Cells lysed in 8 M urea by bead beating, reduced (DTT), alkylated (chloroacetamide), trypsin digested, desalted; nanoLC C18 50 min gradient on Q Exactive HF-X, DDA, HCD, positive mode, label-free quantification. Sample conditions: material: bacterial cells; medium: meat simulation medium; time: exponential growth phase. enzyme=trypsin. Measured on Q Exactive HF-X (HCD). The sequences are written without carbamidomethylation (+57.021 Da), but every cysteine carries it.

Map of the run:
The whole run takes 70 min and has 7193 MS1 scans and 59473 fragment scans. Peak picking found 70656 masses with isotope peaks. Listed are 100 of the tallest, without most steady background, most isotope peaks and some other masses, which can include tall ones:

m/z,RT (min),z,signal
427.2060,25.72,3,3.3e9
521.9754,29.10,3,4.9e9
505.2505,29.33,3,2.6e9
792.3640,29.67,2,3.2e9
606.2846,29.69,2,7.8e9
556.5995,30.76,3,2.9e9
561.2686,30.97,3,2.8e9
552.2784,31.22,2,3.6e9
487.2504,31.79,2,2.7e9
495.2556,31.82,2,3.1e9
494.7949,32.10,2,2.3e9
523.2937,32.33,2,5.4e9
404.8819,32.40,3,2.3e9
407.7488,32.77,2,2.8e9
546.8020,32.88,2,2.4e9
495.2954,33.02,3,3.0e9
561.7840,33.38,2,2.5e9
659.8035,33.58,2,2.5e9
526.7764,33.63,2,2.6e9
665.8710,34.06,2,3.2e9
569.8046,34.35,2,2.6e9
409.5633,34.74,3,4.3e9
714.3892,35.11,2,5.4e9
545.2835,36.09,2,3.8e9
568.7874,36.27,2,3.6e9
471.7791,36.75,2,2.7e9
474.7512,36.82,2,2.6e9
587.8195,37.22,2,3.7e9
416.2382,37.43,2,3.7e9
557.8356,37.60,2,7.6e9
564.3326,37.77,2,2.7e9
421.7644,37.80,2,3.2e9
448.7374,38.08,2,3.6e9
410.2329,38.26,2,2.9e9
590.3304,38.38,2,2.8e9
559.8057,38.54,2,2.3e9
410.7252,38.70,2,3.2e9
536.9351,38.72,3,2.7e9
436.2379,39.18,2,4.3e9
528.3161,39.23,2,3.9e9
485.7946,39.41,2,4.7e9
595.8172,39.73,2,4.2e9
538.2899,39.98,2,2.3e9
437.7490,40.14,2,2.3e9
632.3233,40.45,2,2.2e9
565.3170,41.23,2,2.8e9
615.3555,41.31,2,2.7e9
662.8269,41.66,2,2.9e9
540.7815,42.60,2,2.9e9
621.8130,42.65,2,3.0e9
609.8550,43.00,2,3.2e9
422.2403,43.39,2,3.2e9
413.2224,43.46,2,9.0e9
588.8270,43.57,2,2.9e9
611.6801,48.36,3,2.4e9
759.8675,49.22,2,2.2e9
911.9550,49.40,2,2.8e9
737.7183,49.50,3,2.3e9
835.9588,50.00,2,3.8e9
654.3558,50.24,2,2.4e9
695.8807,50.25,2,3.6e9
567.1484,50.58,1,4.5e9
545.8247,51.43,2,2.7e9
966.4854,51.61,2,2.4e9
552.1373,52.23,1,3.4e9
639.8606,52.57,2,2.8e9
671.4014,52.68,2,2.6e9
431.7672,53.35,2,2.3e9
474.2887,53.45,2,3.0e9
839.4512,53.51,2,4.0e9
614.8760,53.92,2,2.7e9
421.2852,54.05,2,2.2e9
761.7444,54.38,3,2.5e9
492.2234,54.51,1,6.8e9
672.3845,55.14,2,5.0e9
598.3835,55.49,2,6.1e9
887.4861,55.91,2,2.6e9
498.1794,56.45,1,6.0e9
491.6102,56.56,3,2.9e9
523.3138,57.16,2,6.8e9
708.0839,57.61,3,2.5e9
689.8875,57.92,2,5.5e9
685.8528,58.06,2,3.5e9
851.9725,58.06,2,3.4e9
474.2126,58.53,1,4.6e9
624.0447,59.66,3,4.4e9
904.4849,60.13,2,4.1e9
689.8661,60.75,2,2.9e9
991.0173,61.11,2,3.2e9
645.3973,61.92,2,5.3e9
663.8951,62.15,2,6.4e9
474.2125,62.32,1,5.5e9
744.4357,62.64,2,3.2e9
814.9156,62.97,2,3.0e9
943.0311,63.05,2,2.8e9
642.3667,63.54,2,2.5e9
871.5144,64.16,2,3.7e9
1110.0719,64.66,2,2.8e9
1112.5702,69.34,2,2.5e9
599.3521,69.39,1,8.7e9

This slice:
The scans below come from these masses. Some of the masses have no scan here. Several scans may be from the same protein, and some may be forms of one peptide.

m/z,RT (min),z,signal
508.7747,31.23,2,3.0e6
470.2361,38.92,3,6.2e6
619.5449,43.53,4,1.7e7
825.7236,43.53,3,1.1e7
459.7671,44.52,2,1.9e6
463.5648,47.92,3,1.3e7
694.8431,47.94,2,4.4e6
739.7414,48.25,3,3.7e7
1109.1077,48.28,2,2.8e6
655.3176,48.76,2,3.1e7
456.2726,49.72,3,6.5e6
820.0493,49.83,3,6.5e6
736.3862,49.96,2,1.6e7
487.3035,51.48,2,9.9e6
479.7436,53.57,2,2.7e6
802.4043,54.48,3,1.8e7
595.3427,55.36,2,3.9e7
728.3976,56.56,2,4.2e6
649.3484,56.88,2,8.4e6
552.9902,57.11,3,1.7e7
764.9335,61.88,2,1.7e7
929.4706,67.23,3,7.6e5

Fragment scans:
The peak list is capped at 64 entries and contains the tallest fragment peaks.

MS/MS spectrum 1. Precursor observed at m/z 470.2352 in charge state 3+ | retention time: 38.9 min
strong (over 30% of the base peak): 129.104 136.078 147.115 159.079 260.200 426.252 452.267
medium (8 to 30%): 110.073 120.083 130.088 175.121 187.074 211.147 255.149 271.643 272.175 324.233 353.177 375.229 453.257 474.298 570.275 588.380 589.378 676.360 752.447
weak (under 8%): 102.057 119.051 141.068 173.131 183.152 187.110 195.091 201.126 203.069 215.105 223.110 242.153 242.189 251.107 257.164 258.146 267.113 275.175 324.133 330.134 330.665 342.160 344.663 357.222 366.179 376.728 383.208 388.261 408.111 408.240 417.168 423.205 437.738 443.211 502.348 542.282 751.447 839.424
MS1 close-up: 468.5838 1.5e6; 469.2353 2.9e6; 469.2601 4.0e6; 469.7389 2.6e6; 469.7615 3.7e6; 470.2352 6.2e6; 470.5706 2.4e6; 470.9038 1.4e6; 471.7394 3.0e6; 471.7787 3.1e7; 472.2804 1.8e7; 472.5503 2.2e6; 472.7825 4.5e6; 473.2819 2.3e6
Peak labels:
102.057: imm(E)
110.073: imm(H)
120.083: imm(F)
129.104: y1-18
130.088: y1-17
136.078: imm(Y)
147.115: y1
242.189: y2-18
260.200: y2
324.133: int GHE
330.134: int DVD
342.160: b3
357.222: y3-18
366.179: int HEV
375.229: y3
417.168: int SDVD
423.205: int GHEV
474.298: y4
542.282: a5
570.275: b5
676.360: y6
839.424: y7
Peptide: FGHEVYSDVDLK
Est. probability: 99%
Source protein: Putative tRNA (cytidine(34)-2'-O)-methyltransferase (trmL, A0A4R9CJE0)

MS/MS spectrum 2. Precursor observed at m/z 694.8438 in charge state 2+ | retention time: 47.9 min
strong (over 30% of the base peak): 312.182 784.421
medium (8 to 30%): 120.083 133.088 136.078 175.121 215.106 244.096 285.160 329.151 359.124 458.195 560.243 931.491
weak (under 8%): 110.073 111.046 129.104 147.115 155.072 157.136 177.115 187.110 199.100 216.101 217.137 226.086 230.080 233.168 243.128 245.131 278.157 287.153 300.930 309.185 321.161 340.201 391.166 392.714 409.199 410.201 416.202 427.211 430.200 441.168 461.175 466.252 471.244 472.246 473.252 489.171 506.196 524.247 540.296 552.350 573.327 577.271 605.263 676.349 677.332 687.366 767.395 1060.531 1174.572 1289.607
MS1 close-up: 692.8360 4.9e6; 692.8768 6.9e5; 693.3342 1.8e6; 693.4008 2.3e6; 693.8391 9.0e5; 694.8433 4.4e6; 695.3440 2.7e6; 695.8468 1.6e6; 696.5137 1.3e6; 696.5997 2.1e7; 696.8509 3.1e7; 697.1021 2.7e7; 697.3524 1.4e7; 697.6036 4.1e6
Peak labels:
110.073: imm(H)
120.083: imm(F)
175.121: y1
187.110: a2
215.106: b2
216.101: int NE-28
217.137: int FP-28
226.086: int NE-18
230.080: int DN
244.096: int NE
245.131: int FP
312.182: y2
329.151: b3
359.124: int DNE
391.166: int NEF
392.714: y6^2
409.199: y3-18
427.211: y3
430.200: a4
441.168: b4-17
458.195: b4
466.252: y7^2
506.196: int DNEF
540.296: y4
577.271: a5
605.263: b5
687.366: y5
767.395: y6-17
784.421: y6
931.491: y7
1060.531: y8
1174.572: y9
1289.607: y10
Peptide: VDNEFPFIDHR
Est. probability: 99%
Source protein: PD-(D/E)XK motif protein (MX635_10175, A0AAW8REZ8)

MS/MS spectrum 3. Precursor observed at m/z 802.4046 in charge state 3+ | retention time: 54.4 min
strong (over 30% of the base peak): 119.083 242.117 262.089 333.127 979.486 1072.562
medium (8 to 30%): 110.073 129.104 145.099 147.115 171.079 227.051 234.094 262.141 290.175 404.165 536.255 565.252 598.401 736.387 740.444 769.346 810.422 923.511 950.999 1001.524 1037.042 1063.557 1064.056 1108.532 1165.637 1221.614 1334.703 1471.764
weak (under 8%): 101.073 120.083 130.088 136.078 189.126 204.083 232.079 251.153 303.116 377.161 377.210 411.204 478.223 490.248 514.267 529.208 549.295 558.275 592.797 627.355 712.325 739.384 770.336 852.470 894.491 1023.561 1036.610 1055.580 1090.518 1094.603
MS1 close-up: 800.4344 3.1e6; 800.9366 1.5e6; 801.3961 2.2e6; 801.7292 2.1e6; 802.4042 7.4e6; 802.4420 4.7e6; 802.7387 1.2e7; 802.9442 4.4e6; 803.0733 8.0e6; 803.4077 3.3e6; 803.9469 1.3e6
Peak labels:
110.073: imm(H)
120.083: imm(F)
129.104: y1-18
130.088: y1-17
147.115: y1
204.083: int CA-28
232.079: int CA
234.094: a2
251.153: int LH
262.089: b2
262.141: y2
303.116: int CAA
333.127: b3
404.165: b4
478.223: y4
490.248: y9^2
536.255: b10^2
565.252: y5
592.797: b11^2
712.325: y6
736.387: y13^2
769.346: y7
810.422: b15-17^2
950.999: y17^2
979.486: y9
1001.524: y18^2
1037.042: y19^2
1063.557: y20-18^2
1064.056: y20-17^2
1072.562: y20^2
1090.518: y10-18
1108.532: y10
1221.614: y11
1334.703: y12
1471.764: y13
Peptide: TCAATNTTLHLIEPLGFSTDDK
Est. probability: 99%
Source protein: Putative tRNA (cytidine(34)-2'-O)-methyltransferase (trmL, A0A4R9CJE0)

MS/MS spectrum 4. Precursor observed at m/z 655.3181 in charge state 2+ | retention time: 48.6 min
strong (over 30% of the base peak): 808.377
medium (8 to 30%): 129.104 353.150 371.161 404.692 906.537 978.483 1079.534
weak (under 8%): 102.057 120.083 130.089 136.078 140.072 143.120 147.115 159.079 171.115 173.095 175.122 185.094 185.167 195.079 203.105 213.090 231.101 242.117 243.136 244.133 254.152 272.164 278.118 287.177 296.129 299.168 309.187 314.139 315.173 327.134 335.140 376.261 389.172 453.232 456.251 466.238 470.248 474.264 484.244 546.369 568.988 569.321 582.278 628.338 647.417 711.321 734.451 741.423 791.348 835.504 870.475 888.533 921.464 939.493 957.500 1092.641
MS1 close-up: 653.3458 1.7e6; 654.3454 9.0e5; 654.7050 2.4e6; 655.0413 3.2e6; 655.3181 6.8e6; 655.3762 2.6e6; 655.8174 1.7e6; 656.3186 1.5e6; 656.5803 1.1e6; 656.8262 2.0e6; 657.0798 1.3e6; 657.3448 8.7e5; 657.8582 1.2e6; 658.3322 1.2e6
Peak labels:
102.057: a1
120.083: imm(F)
143.120: int GL-28
159.079: int TG
171.115: int GL
175.122: y1
203.105: a2
213.090: b2-18
231.101: b2
254.152: int TGL-18
272.164: int TGL
314.139: b3-18
371.161: b4-18
389.172: b4
404.692: y6^2
453.232: y3
484.244: b5-18
582.278: y4
711.321: y5
791.348: y6-17
808.377: y6
921.464: y7
978.483: y8
1079.534: y9
Peptide: ETTGLPEEFMR
Est. probability: 99%
Source protein: Putative tRNA (cytidine(34)-2'-O)-methyltransferase (trmL, A0A4R9CJE0)

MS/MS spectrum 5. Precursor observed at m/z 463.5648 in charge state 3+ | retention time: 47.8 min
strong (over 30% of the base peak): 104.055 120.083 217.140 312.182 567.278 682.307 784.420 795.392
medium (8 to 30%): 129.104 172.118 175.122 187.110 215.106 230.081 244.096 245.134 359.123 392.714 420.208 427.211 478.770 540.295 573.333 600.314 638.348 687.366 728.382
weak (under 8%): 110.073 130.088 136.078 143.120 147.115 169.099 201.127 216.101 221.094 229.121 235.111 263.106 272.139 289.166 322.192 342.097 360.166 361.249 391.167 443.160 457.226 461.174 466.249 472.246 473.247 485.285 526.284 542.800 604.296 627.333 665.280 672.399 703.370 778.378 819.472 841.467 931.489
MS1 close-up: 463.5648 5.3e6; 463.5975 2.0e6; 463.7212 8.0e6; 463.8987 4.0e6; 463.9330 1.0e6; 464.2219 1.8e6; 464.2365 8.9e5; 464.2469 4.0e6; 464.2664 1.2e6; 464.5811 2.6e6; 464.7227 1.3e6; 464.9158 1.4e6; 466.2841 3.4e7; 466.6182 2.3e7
Same neutral mass as scan 2, in a different charge state and at about the same time. The peaks in common include scan 2's y2, y3, y4, y5, y6, y6^2, y7 and y7^2.
Peak labels:
110.073: imm(H)
120.083: imm(F)
175.122: y1
187.110: a2
215.106: b2
312.182: y2
359.123: int DNE
391.167: int NEF
392.714: y6^2
427.211: y3
466.249: y7^2
473.247: int PFID
540.295: y4
687.366: y5
784.420: y6
931.489: y7
Peptide: VDNEFPFIDHR
Est. probability: 99%
Source protein: PD-(D/E)XK motif protein (MX635_10175, A0AAW8REZ8)
Likely interfering peptide: MLDFMNR, charge 2, m/z 463.72; its peaks: b2 245.134, y2 289.166, b3 360.166, y3 420.208, y4 567.278, y5 682.307, y6 795.392

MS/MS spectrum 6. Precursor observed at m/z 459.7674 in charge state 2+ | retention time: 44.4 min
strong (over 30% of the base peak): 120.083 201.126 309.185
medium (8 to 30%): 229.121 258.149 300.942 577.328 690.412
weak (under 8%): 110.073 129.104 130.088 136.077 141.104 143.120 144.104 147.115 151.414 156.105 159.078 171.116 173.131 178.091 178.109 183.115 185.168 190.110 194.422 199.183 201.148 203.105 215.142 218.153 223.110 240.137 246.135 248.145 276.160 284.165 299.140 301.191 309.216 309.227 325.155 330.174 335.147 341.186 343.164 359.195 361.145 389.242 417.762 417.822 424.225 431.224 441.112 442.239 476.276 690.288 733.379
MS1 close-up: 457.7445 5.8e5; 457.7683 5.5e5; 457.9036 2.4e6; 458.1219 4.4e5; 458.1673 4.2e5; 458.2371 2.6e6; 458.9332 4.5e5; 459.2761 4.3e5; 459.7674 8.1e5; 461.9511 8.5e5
Peak labels:
129.104: y1-18
130.088: y1-17
147.115: y1
201.126: a2
229.121: b2
258.149: y2-18
276.160: y2
389.242: y3
476.276: y4
577.328: y5
690.412: y6
Peptide: DIITSIEK
Est. probability: 99%
Source protein: PD-(D/E)XK motif protein (MX635_10175, A0AAW8REZ8)

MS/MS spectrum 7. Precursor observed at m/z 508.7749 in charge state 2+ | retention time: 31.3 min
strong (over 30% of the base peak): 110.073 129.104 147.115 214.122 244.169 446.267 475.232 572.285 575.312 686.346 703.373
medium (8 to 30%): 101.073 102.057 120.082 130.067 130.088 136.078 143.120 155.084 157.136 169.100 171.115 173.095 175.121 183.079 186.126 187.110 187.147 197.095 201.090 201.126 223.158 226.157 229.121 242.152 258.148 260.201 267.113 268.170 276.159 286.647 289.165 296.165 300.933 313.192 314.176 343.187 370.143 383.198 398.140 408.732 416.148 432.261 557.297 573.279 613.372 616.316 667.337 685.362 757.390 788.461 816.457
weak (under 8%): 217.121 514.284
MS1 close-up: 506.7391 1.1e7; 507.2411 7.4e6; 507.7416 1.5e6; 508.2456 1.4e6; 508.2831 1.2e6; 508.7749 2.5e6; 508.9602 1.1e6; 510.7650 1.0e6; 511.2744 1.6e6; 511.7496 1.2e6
Peak labels:
101.073: imm(Q)
102.057: a1
129.104: y1-18
130.088: y1-17
147.115: y1
173.095: a2
183.079: b2-18
201.090: b2
258.148: y2-18
276.159: y2
296.165: b3-18
313.192: int AIQ
314.176: b3
343.187: y6-18^2
408.732: y7^2
446.267: y4
557.297: y5-18
575.312: y5
685.362: y6-18
686.346: y6-17
703.373: y6
816.457: y7
Peptide: EAIQEGIEK
Est. probability: 99%
Source protein: Glycoside hydrolase family 125 protein (MX635_13305, A0AAW8RCG2)

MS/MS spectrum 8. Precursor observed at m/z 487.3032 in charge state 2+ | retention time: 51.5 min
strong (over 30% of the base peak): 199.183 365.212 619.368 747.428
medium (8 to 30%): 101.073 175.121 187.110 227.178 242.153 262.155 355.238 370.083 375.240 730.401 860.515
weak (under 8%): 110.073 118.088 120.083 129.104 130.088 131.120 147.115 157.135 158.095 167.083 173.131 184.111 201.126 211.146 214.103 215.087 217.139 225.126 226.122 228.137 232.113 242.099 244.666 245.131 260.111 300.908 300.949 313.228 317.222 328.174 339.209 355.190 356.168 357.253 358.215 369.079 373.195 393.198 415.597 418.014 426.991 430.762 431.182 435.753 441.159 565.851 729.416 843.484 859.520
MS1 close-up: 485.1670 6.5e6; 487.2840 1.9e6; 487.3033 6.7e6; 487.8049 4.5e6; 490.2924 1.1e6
Peak labels:
101.073: imm(Q)
158.095: y1-17
173.131: int LS-28
175.121: y1
199.183: a2
201.126: int LS
227.178: b2
232.113: int QM-28
242.153: int LQ
244.666: y4^2
245.131: y2-17
260.111: int QM
262.155: y2
355.238: b3
358.215: y3-17
365.212: y6-18^2
373.195: int LQM
375.240: y3
430.762: y7^2
619.368: y5
729.416: y6-18
730.401: y6-17
747.428: y6
843.484: y7-17
860.515: y7
Peptide: LLQMILSR
Est. probability: 99%
Source protein: Pantothenate kinase (coaA, A0AAW8R7T4)

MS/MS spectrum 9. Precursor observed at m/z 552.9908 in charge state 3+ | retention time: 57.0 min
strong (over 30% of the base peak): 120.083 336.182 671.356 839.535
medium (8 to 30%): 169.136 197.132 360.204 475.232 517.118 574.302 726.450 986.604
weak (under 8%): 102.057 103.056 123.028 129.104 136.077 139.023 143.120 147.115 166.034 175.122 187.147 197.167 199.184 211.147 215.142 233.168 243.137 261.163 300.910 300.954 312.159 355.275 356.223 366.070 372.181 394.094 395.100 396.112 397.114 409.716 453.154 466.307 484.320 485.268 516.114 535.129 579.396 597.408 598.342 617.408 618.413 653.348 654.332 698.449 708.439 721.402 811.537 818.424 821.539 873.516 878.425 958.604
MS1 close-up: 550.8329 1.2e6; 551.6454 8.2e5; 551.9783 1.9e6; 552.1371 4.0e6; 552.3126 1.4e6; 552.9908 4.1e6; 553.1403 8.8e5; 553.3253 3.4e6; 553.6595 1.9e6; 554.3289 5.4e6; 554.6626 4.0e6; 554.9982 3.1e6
Peak labels:
102.057: imm(E)
120.083: imm(F)
169.136: b3-18^2
175.122: y1
197.132: int PV
215.142: int LE-28
233.168: int LF-28
243.137: int LE
261.163: int LF
312.159: int PVD
336.182: y6^2
355.275: b3
356.223: int LLE
360.204: y3
372.181: int ELE
409.716: y7^2
466.307: b4-18
475.232: y4
484.320: b4
485.268: int LELE
574.302: y5
579.396: b5-18
597.408: b5
653.348: y6-18
654.332: y6-17
671.356: y6
698.449: a6
708.439: b6-18
726.450: b6
811.537: a7
818.424: y7
839.535: b7
958.604: a8
986.604: b8
Peptide: KLLELELFPVDNAR
Est. probability: 99%
Source protein: PD-(D/E)XK motif protein (MX635_10175, A0AAW8REZ8)

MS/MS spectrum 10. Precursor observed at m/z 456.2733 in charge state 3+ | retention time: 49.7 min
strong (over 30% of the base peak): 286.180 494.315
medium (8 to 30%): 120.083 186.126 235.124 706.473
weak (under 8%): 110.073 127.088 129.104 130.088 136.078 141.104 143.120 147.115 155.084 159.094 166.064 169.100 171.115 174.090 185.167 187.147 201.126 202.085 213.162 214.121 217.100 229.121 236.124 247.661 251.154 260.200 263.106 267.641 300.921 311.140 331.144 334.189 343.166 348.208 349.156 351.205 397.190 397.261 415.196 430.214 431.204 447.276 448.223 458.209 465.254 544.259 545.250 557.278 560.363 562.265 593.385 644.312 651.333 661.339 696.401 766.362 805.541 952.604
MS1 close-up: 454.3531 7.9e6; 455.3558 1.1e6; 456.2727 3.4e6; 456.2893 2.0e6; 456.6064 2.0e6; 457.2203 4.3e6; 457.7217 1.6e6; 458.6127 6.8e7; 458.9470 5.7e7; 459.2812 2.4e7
Peak labels:
110.073: imm(H)
120.083: imm(F)
129.104: y1-18
130.088: y1-17
147.115: y1
186.126: a2
214.121: b2
247.661: y4^2
260.200: y2
311.140: b3-17
331.144: int NSF-18
348.208: int PHI
349.156: int NSF
397.190: b4-18
397.261: y3
415.196: b4
447.276: int LVPH
448.223: int VNSF
494.315: y4
544.259: b5-18
562.265: b5
593.385: y5
644.312: b6-17
661.339: b6
706.473: y6
805.541: y7
952.604: y8
Peptide: NVNSFVLVPHIK
Est. probability: 99%
Source protein: PD-(D/E)XK motif protein (MX635_10175, A0AAW8REZ8)
Likely interfering peptide: FDWNGFK, charge 2, m/z 457.22; its peaks: b2 263.106, y3 351.205, y4 465.254, y5 651.333, y6 766.362

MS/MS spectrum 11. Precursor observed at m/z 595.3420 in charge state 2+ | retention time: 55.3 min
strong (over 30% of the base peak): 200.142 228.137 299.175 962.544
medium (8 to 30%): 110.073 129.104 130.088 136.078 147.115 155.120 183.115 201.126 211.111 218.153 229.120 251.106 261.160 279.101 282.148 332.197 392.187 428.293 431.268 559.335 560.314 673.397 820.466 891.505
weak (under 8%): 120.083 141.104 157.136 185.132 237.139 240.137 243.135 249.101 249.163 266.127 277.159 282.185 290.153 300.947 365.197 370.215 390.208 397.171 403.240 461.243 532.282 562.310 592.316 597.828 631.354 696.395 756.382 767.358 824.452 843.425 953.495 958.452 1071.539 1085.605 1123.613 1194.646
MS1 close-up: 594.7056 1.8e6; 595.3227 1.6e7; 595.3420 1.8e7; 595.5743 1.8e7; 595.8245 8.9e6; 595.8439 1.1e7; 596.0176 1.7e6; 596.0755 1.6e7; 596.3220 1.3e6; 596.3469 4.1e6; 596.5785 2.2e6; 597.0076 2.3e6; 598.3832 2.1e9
Peak labels:
120.083: imm(F)
129.104: y1-18
130.088: y1-17
147.115: y1
157.136: int LA-28
185.132: int LA
200.142: a2
211.111: b2-17
228.137: b2
261.160: y2
282.148: b3-17
290.153: int AAF
299.175: b3
332.197: y3
370.215: b4
390.208: int FLE
403.240: int LAAF
431.268: y4
461.243: int AFLE
560.314: y5
673.397: y6
820.466: y7
891.505: y8
962.544: y9
Peptide: NLAAFLEVANK
Est. probability: 99%
Source protein: Putative tRNA (cytidine(34)-2'-O)-methyltransferase (trmL, A0A4R9CJE0)
Likely interfering peptide: IDYIVHQMALAGLEQHMPLAK, charge 4, m/z 595.32; its peaks: y2 218.153, b2 229.120, b3 392.187, y4 428.293, y5 559.335, y6 696.395, y7 824.452, y8 953.495, b9 1071.539, y10 1123.613, y11 1194.646

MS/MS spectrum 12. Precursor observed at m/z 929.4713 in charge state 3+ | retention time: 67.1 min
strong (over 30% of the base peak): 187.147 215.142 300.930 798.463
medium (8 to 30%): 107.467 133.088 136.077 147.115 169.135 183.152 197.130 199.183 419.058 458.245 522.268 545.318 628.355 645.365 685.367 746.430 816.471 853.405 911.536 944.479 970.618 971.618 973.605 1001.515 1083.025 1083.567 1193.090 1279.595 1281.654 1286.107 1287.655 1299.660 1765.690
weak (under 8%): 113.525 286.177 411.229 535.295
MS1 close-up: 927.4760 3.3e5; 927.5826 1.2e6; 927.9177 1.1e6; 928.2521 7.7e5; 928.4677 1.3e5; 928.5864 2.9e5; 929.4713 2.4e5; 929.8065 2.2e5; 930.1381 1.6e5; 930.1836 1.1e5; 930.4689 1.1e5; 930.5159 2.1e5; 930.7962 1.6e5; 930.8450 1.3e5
Peak labels:
136.077: imm(Y)
147.115: y1
187.147: a2
197.130: b2-18
215.142: b2
286.177: b3
535.295: y5
944.479: y17^2
1001.515: y18^2
1083.025: y19^2
1193.090: y21^2
1286.107: y23^2
Peptide: TIADGYYNFNQAIEGITHLEASMVK with an M+1 precursor
Est. probability: 90%
Source protein: Glycoside hydrolase family 20 catalytic domain-containing protein (CKN69_10735, A0A7Z8CZB8)

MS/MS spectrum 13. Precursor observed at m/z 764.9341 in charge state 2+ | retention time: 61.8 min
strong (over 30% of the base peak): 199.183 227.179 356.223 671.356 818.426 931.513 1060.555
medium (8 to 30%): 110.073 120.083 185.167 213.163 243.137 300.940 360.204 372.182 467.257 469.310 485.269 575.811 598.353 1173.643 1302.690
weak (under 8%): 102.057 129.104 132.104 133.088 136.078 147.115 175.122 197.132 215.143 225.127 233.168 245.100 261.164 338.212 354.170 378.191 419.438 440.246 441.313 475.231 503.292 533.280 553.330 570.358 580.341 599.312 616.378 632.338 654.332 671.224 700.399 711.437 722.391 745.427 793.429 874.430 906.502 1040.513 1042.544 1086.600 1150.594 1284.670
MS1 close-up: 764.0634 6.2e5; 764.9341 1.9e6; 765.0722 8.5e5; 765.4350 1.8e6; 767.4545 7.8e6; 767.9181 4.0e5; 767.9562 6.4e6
Against scan 9, this peptide measures about 128.10 Da lighter. Shared peaks include that scan's y1, y3, y4, y6 and y7. Moved by the same mass: that scan's b3 to 227.179 (b2 here), b4 to 356.223 (b3 here), b5 to 469.310 (b4 here), b6 to 598.353 (b5 here), b7 to 711.437 (b6 here).
Peak labels:
102.057: imm(E)
120.083: imm(F)
175.122: y1
197.132: int PV
199.183: a2
215.143: int LE-28
225.127: int LE-18
227.179: b2
233.168: int LF-28
243.137: int LE
261.164: int LF
338.212: b3-18
354.170: int ELE-18
356.223: b3
360.204: y3
372.182: int ELE
441.313: a4
469.310: b4
475.231: y4
485.269: int LELE
503.292: int LELF
570.358: a5
580.341: b5-18
598.353: b5
654.332: y6-17
671.356: y6
711.437: b6
818.426: y7
931.513: y8
1042.544: y9-18
1060.555: y9
1173.643: y10
1284.670: y11-18
1302.690: y11
Peptide: LLELELFPVDNAR
Est. probability: 99%
Source protein: PD-(D/E)XK motif protein (MX635_10175, A0AAW8REZ8)

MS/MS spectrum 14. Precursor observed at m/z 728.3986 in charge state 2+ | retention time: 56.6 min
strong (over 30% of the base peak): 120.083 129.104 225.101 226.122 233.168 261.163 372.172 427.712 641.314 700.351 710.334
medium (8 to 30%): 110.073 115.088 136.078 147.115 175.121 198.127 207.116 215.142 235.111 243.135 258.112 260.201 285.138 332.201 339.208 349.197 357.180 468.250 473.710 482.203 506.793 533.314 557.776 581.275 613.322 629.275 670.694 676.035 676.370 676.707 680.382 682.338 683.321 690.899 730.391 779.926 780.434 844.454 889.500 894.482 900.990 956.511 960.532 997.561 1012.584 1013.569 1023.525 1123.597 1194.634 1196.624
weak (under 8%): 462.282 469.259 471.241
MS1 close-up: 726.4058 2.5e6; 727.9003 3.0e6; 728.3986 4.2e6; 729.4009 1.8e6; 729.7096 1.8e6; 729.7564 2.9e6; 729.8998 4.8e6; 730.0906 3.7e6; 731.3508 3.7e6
Peak labels:
120.083: imm(F)
129.104: y1-18
136.078: imm(Y)
147.115: y1
233.168: a2
261.163: b2
332.201: b3
349.197: y3
357.180: int NEL
462.282: y4
533.314: y5
889.500: y8
960.532: y9
1123.597: y10
1194.634: y11
Peptide: FIAYANELALMAK with an M+1 precursor
Est. probability: 99%
Source protein: Glycoside hydrolase family 20 catalytic domain-containing protein (CKN69_10735, A0A7Z8CZB8)

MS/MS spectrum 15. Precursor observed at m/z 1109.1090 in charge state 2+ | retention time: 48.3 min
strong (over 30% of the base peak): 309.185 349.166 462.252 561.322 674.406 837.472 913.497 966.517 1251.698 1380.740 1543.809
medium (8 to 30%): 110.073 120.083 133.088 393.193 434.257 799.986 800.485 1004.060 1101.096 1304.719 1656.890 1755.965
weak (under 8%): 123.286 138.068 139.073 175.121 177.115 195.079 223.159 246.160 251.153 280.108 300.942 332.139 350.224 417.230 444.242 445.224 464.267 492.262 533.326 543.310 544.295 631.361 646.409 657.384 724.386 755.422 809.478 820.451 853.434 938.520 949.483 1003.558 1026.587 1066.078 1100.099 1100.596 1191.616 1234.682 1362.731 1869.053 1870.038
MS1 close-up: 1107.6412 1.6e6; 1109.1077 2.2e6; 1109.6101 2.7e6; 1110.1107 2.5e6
Peak labels:
110.073: imm(H)
175.121: y1
195.079: b2-17
223.159: int HI-28
246.160: y2
251.153: int HI
332.139: b3-17
349.166: b3
350.224: int HIV
434.257: a4
444.242: b4-18
445.224: b4-17
462.252: b4
464.267: int NHIV
533.326: a5
543.310: b5-18
544.295: b5-17
561.322: b5
631.361: y6
646.409: a6
657.384: b6-17
674.406: b6
809.478: a7
820.451: b7-17
837.472: b7
913.497: y9
938.520: a8
949.483: b8-17
966.517: b8
1003.558: y18^2
1004.060: y18^2 isotope
1026.587: y10
1100.099: precursor-18^2
1100.596: precursor-17^2
1101.096: precursor-17^2 isotope
1234.682: y12-17
1251.698: y12
1304.719: b11
1362.731: y13-18
1380.740: y13
1543.809: y14
1656.890: y15
1755.965: y16
1869.053: y17
Peptide: PNHIVLYEPQIPANTGNIAR
Est. probability: 95%
Source protein: Putative tRNA (cytidine(34)-2'-O)-methyltransferase (trmL, A0A4R9CJE0)

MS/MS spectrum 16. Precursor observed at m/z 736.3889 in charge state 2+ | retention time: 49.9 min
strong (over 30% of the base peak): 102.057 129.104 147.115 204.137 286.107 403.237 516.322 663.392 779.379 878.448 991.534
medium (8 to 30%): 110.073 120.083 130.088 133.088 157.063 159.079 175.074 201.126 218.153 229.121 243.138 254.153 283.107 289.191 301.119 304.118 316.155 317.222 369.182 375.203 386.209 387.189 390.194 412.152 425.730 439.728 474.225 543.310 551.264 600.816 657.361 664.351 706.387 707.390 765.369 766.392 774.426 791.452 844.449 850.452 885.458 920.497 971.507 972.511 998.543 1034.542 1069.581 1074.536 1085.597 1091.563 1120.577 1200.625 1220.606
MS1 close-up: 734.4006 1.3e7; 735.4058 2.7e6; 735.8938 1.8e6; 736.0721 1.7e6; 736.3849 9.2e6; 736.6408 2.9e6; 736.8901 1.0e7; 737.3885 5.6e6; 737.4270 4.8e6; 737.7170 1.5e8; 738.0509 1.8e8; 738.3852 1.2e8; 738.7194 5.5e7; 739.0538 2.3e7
Peak labels:
102.057: imm(E)
120.083: imm(F)
129.104: y1-18
130.088: y1-17
147.115: y1
157.063: b2-18
175.074: b2
286.107: b3-18
304.118: b3
386.209: y6^2
474.225: b5
885.458: y7
998.543: y8
1069.581: y9
Peptide: SSEVAINSFNLYK
Est. probability: 99%
Source protein: PD-(D/E)XK motif protein (MX635_10175, A0AAW8REZ8)

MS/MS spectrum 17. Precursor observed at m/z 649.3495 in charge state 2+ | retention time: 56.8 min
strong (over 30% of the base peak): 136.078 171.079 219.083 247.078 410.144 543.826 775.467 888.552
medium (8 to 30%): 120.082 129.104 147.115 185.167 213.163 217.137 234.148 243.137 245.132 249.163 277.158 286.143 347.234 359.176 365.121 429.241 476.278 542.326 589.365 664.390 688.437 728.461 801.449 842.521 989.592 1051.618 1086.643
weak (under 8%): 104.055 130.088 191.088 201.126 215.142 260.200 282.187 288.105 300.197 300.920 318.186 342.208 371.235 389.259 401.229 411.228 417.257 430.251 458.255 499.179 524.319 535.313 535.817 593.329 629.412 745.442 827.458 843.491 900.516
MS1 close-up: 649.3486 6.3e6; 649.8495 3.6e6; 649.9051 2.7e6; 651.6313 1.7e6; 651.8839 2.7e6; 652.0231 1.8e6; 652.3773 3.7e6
Peak labels:
104.055: imm(M)
129.104: y1-18
130.088: y1-17
136.078: imm(Y)
147.115: y1
185.167: int VI-28
201.126: int LS
213.163: int VI
215.142: int IE-28
219.083: a2
234.148: y2
243.137: int IE
247.078: b2
249.163: int YL-28
277.158: int YL
282.187: int LSV-18
300.197: int LSV
342.208: int VIE
347.234: y3
410.144: b3
429.241: int SVIE
476.278: y4
589.365: y5
688.437: y6
775.467: y7
888.552: y8
1051.618: y9
Peptide: DMYLSVIEISK
Est. probability: 99%
Source protein: PD-(D/E)XK motif protein (MX635_10175, A0AAW8REZ8)

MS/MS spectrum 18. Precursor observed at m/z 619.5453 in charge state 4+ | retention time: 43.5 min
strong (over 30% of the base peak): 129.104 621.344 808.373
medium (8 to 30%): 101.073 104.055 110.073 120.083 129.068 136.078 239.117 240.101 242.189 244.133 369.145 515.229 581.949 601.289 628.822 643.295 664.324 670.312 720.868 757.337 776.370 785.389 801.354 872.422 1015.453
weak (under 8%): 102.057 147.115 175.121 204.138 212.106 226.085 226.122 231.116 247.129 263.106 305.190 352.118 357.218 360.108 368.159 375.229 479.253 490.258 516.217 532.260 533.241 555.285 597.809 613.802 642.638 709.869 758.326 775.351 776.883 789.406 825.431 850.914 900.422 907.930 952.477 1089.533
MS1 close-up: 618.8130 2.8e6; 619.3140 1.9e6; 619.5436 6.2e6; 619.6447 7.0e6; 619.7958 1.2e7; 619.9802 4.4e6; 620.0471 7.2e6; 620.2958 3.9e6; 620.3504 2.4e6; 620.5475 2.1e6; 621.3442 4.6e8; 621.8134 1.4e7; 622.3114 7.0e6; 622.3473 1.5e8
Peak labels:
101.073: a1
102.057: imm(E)
104.055: imm(M)
110.073: imm(H)
120.083: imm(F)
136.078: imm(Y)
239.117: b2-18
240.101: b2-17
247.129: y2
357.218: y3-18
368.159: b3-18
369.145: b3-17
375.229: y3
490.258: y4
515.229: b4-18
516.217: b4-17
533.241: b4
613.802: y10^2
643.295: b5-18
664.324: y11^2
720.868: y12^2
757.337: b6-18
758.326: b6-17
775.351: b6
776.883: y13-17^2
785.389: y13^2
789.406: y7
850.914: y14^2
907.930: y15^2
952.477: y8
1089.533: y9
Peptide: QQEFQNMELTHHYGEIDKLD
Est. probability: 99%
Source protein: Putative tRNA (cytidine(34)-2'-O)-methyltransferase (trmL, A0A4R9CJE0)
Likely interfering peptide: IKDEDLKDVMDSYTGK, charge 3, m/z 619.64; its peaks: y1 147.115, y2 204.138, b2 242.189, y5 555.285, b5 601.289, y6 670.312, y7 801.354, y8 900.422, y9 1015.453

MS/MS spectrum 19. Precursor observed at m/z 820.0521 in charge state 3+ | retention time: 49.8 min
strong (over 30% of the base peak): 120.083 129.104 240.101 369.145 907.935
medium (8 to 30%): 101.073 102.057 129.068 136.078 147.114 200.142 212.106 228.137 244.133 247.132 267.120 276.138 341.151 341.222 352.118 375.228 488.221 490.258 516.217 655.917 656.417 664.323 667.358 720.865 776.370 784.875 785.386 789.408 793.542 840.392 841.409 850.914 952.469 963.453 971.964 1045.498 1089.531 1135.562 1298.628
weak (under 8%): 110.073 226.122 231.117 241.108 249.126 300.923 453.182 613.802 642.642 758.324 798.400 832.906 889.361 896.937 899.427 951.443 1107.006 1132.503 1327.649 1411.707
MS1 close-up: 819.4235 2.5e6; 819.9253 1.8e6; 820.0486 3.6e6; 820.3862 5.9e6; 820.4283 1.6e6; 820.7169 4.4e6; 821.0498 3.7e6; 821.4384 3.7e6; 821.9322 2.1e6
Relative to scan 18, the neutral mass is about 17.02 Da lighter. The peaks in common include that scan's y8, y9, y10^2, y11^2, y12^2, y13^2, y14^2 and y15^2. Shifted by that mass: scan 18's b4 to 516.217, b6 to 758.324.
Peak labels:
101.073: imm(Q)
102.057: imm(E)
110.073: imm(H)
120.083: imm(F)
136.078: imm(Y)
212.106: a2
240.101: b2
244.133: int DK
247.132: y2
276.138: int FQ
341.151: a3
352.118: b3-17
369.145: b3
375.228: y3
488.221: a4
490.258: y4
516.217: b4
613.802: y10^2
664.323: y11^2
720.865: y12^2
758.324: b6
785.386: y13^2
789.408: y7
850.914: y14^2
889.361: b7
899.427: y15-17^2
907.935: y15^2
952.469: y8
963.453: y16-17^2
971.964: y16^2
1045.498: y17^2
1089.531: y9
1327.649: y11
Peptide: (pyro)-QQEFQNMELTHHYGEIDKLD
Est. probability: 99%
Source protein: Putative tRNA (cytidine(34)-2'-O)-methyltransferase (trmL, A0A4R9CJE0)

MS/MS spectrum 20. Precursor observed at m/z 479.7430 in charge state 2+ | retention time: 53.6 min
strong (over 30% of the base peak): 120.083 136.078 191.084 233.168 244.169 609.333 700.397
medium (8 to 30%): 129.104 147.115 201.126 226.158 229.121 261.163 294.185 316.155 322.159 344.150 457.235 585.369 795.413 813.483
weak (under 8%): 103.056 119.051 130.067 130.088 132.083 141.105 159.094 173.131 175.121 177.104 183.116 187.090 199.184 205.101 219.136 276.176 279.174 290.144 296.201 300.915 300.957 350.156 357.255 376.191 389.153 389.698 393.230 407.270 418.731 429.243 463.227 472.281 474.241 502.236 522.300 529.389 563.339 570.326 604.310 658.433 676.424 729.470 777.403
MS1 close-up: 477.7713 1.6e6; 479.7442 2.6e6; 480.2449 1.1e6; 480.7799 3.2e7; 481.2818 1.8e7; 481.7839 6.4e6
Peak labels:
120.083: imm(F)
129.104: y1-18
130.088: y1-17
136.078: imm(Y)
147.115: y1
159.094: imm(W)
276.176: y2-18
294.185: y2
316.155: int SDL
322.159: a2
350.156: b2
376.191: int DLF
389.153: int WSD
389.698: y6-17^2
407.270: y3
463.227: int SDLF
502.236: int WSDL
522.300: y4
609.333: y5
777.403: y6-18
795.413: y6
Peptide: YWSDLFK
Est. probability: 99%
Source protein: PD-(D/E)XK motif protein (MX635_10175, A0AAW8REZ8)

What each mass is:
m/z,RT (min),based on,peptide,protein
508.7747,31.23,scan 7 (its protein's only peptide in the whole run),EAIQEGIEK,Glycoside hydrolase family 125 protein (A0AAW8RCG2) (rests on one peptide)
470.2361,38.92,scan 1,FGHEVYSDVDLK,trmL
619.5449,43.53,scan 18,QQEFQNMELTHHYGEIDKLD,trmL
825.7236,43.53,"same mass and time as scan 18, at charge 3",QQEFQNMELTHHYGEIDKLD,trmL
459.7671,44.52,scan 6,DIITSIEK,PD-(D/E)XK motif protein (A0AAW8REZ8)
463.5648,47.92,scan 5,VDNEFPFIDHR,PD-(D/E)XK motif protein (A0AAW8REZ8)
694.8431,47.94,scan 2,VDNEFPFIDHR,PD-(D/E)XK motif protein (A0AAW8REZ8)
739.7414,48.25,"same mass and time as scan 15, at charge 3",PNHIVLYEPQIPANTGNIAR,trmL
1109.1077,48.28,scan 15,PNHIVLYEPQIPANTGNIAR,trmL
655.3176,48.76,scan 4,ETTGLPEEFMR,trmL
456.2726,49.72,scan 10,NVNSFVLVPHIK,PD-(D/E)XK motif protein (A0AAW8REZ8)
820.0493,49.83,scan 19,(pyro)-QQEFQNMELTHHYGEIDKLD,trmL
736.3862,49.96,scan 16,SSEVAINSFNLYK,PD-(D/E)XK motif protein (A0AAW8REZ8)
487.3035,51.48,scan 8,LLQMILSR,coaA
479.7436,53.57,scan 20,YWSDLFK,PD-(D/E)XK motif protein (A0AAW8REZ8)
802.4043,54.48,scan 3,TCAATNTTLHLIEPLGFSTDDK,trmL
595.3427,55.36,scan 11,NLAAFLEVANK,trmL
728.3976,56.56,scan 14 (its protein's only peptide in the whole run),FIAYANELALMAK with an M+1 precursor,Glycoside hydrolase family 20 catalytic domain-containing protein (A0A7Z8CZB8) (rests on one peptide)
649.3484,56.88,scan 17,DMYLSVIEISK,PD-(D/E)XK motif protein (A0AAW8REZ8)
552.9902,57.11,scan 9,KLLELELFPVDNAR,PD-(D/E)XK motif protein (A0AAW8REZ8)
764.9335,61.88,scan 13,LLELELFPVDNAR,PD-(D/E)XK motif protein (A0AAW8REZ8)
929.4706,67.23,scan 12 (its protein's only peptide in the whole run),TIADGYYNFNQAIEGITHLEASMVK with an M+1 precursor,Glycoside hydrolase family 20 catalytic domain-containing protein (A0A7Z8CZB8) (rests on one peptide)

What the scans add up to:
- Scans 1, 3, 4, 11, 15, 18 and 19: 6 peptides of Putative tRNA (cytidine(34)-2'-O)-methyltransferase (trmL, A0A4R9CJE0). These scans cover residues 2-43, 63-73, 82-93, 106-116 and 151-170 of its 170 residues.
- Scans 2, 5, 6, 9, 10, 13, 16, 17 and 20: 8 peptides of PD-(D/E)XK motif protein (MX635_10175, A0AAW8REZ8). These scans cover residues 5-16, 83-90, 107-113, 191-214, 235-248 and 265-275 of its 305 residues.
- Scans 12 and 14: 2 peptides of Glycoside hydrolase family 20 catalytic domain-containing protein (CKN69_10735, A0A7Z8CZB8). These scans cover residues 216-228 and 298-322 of its 365 residues.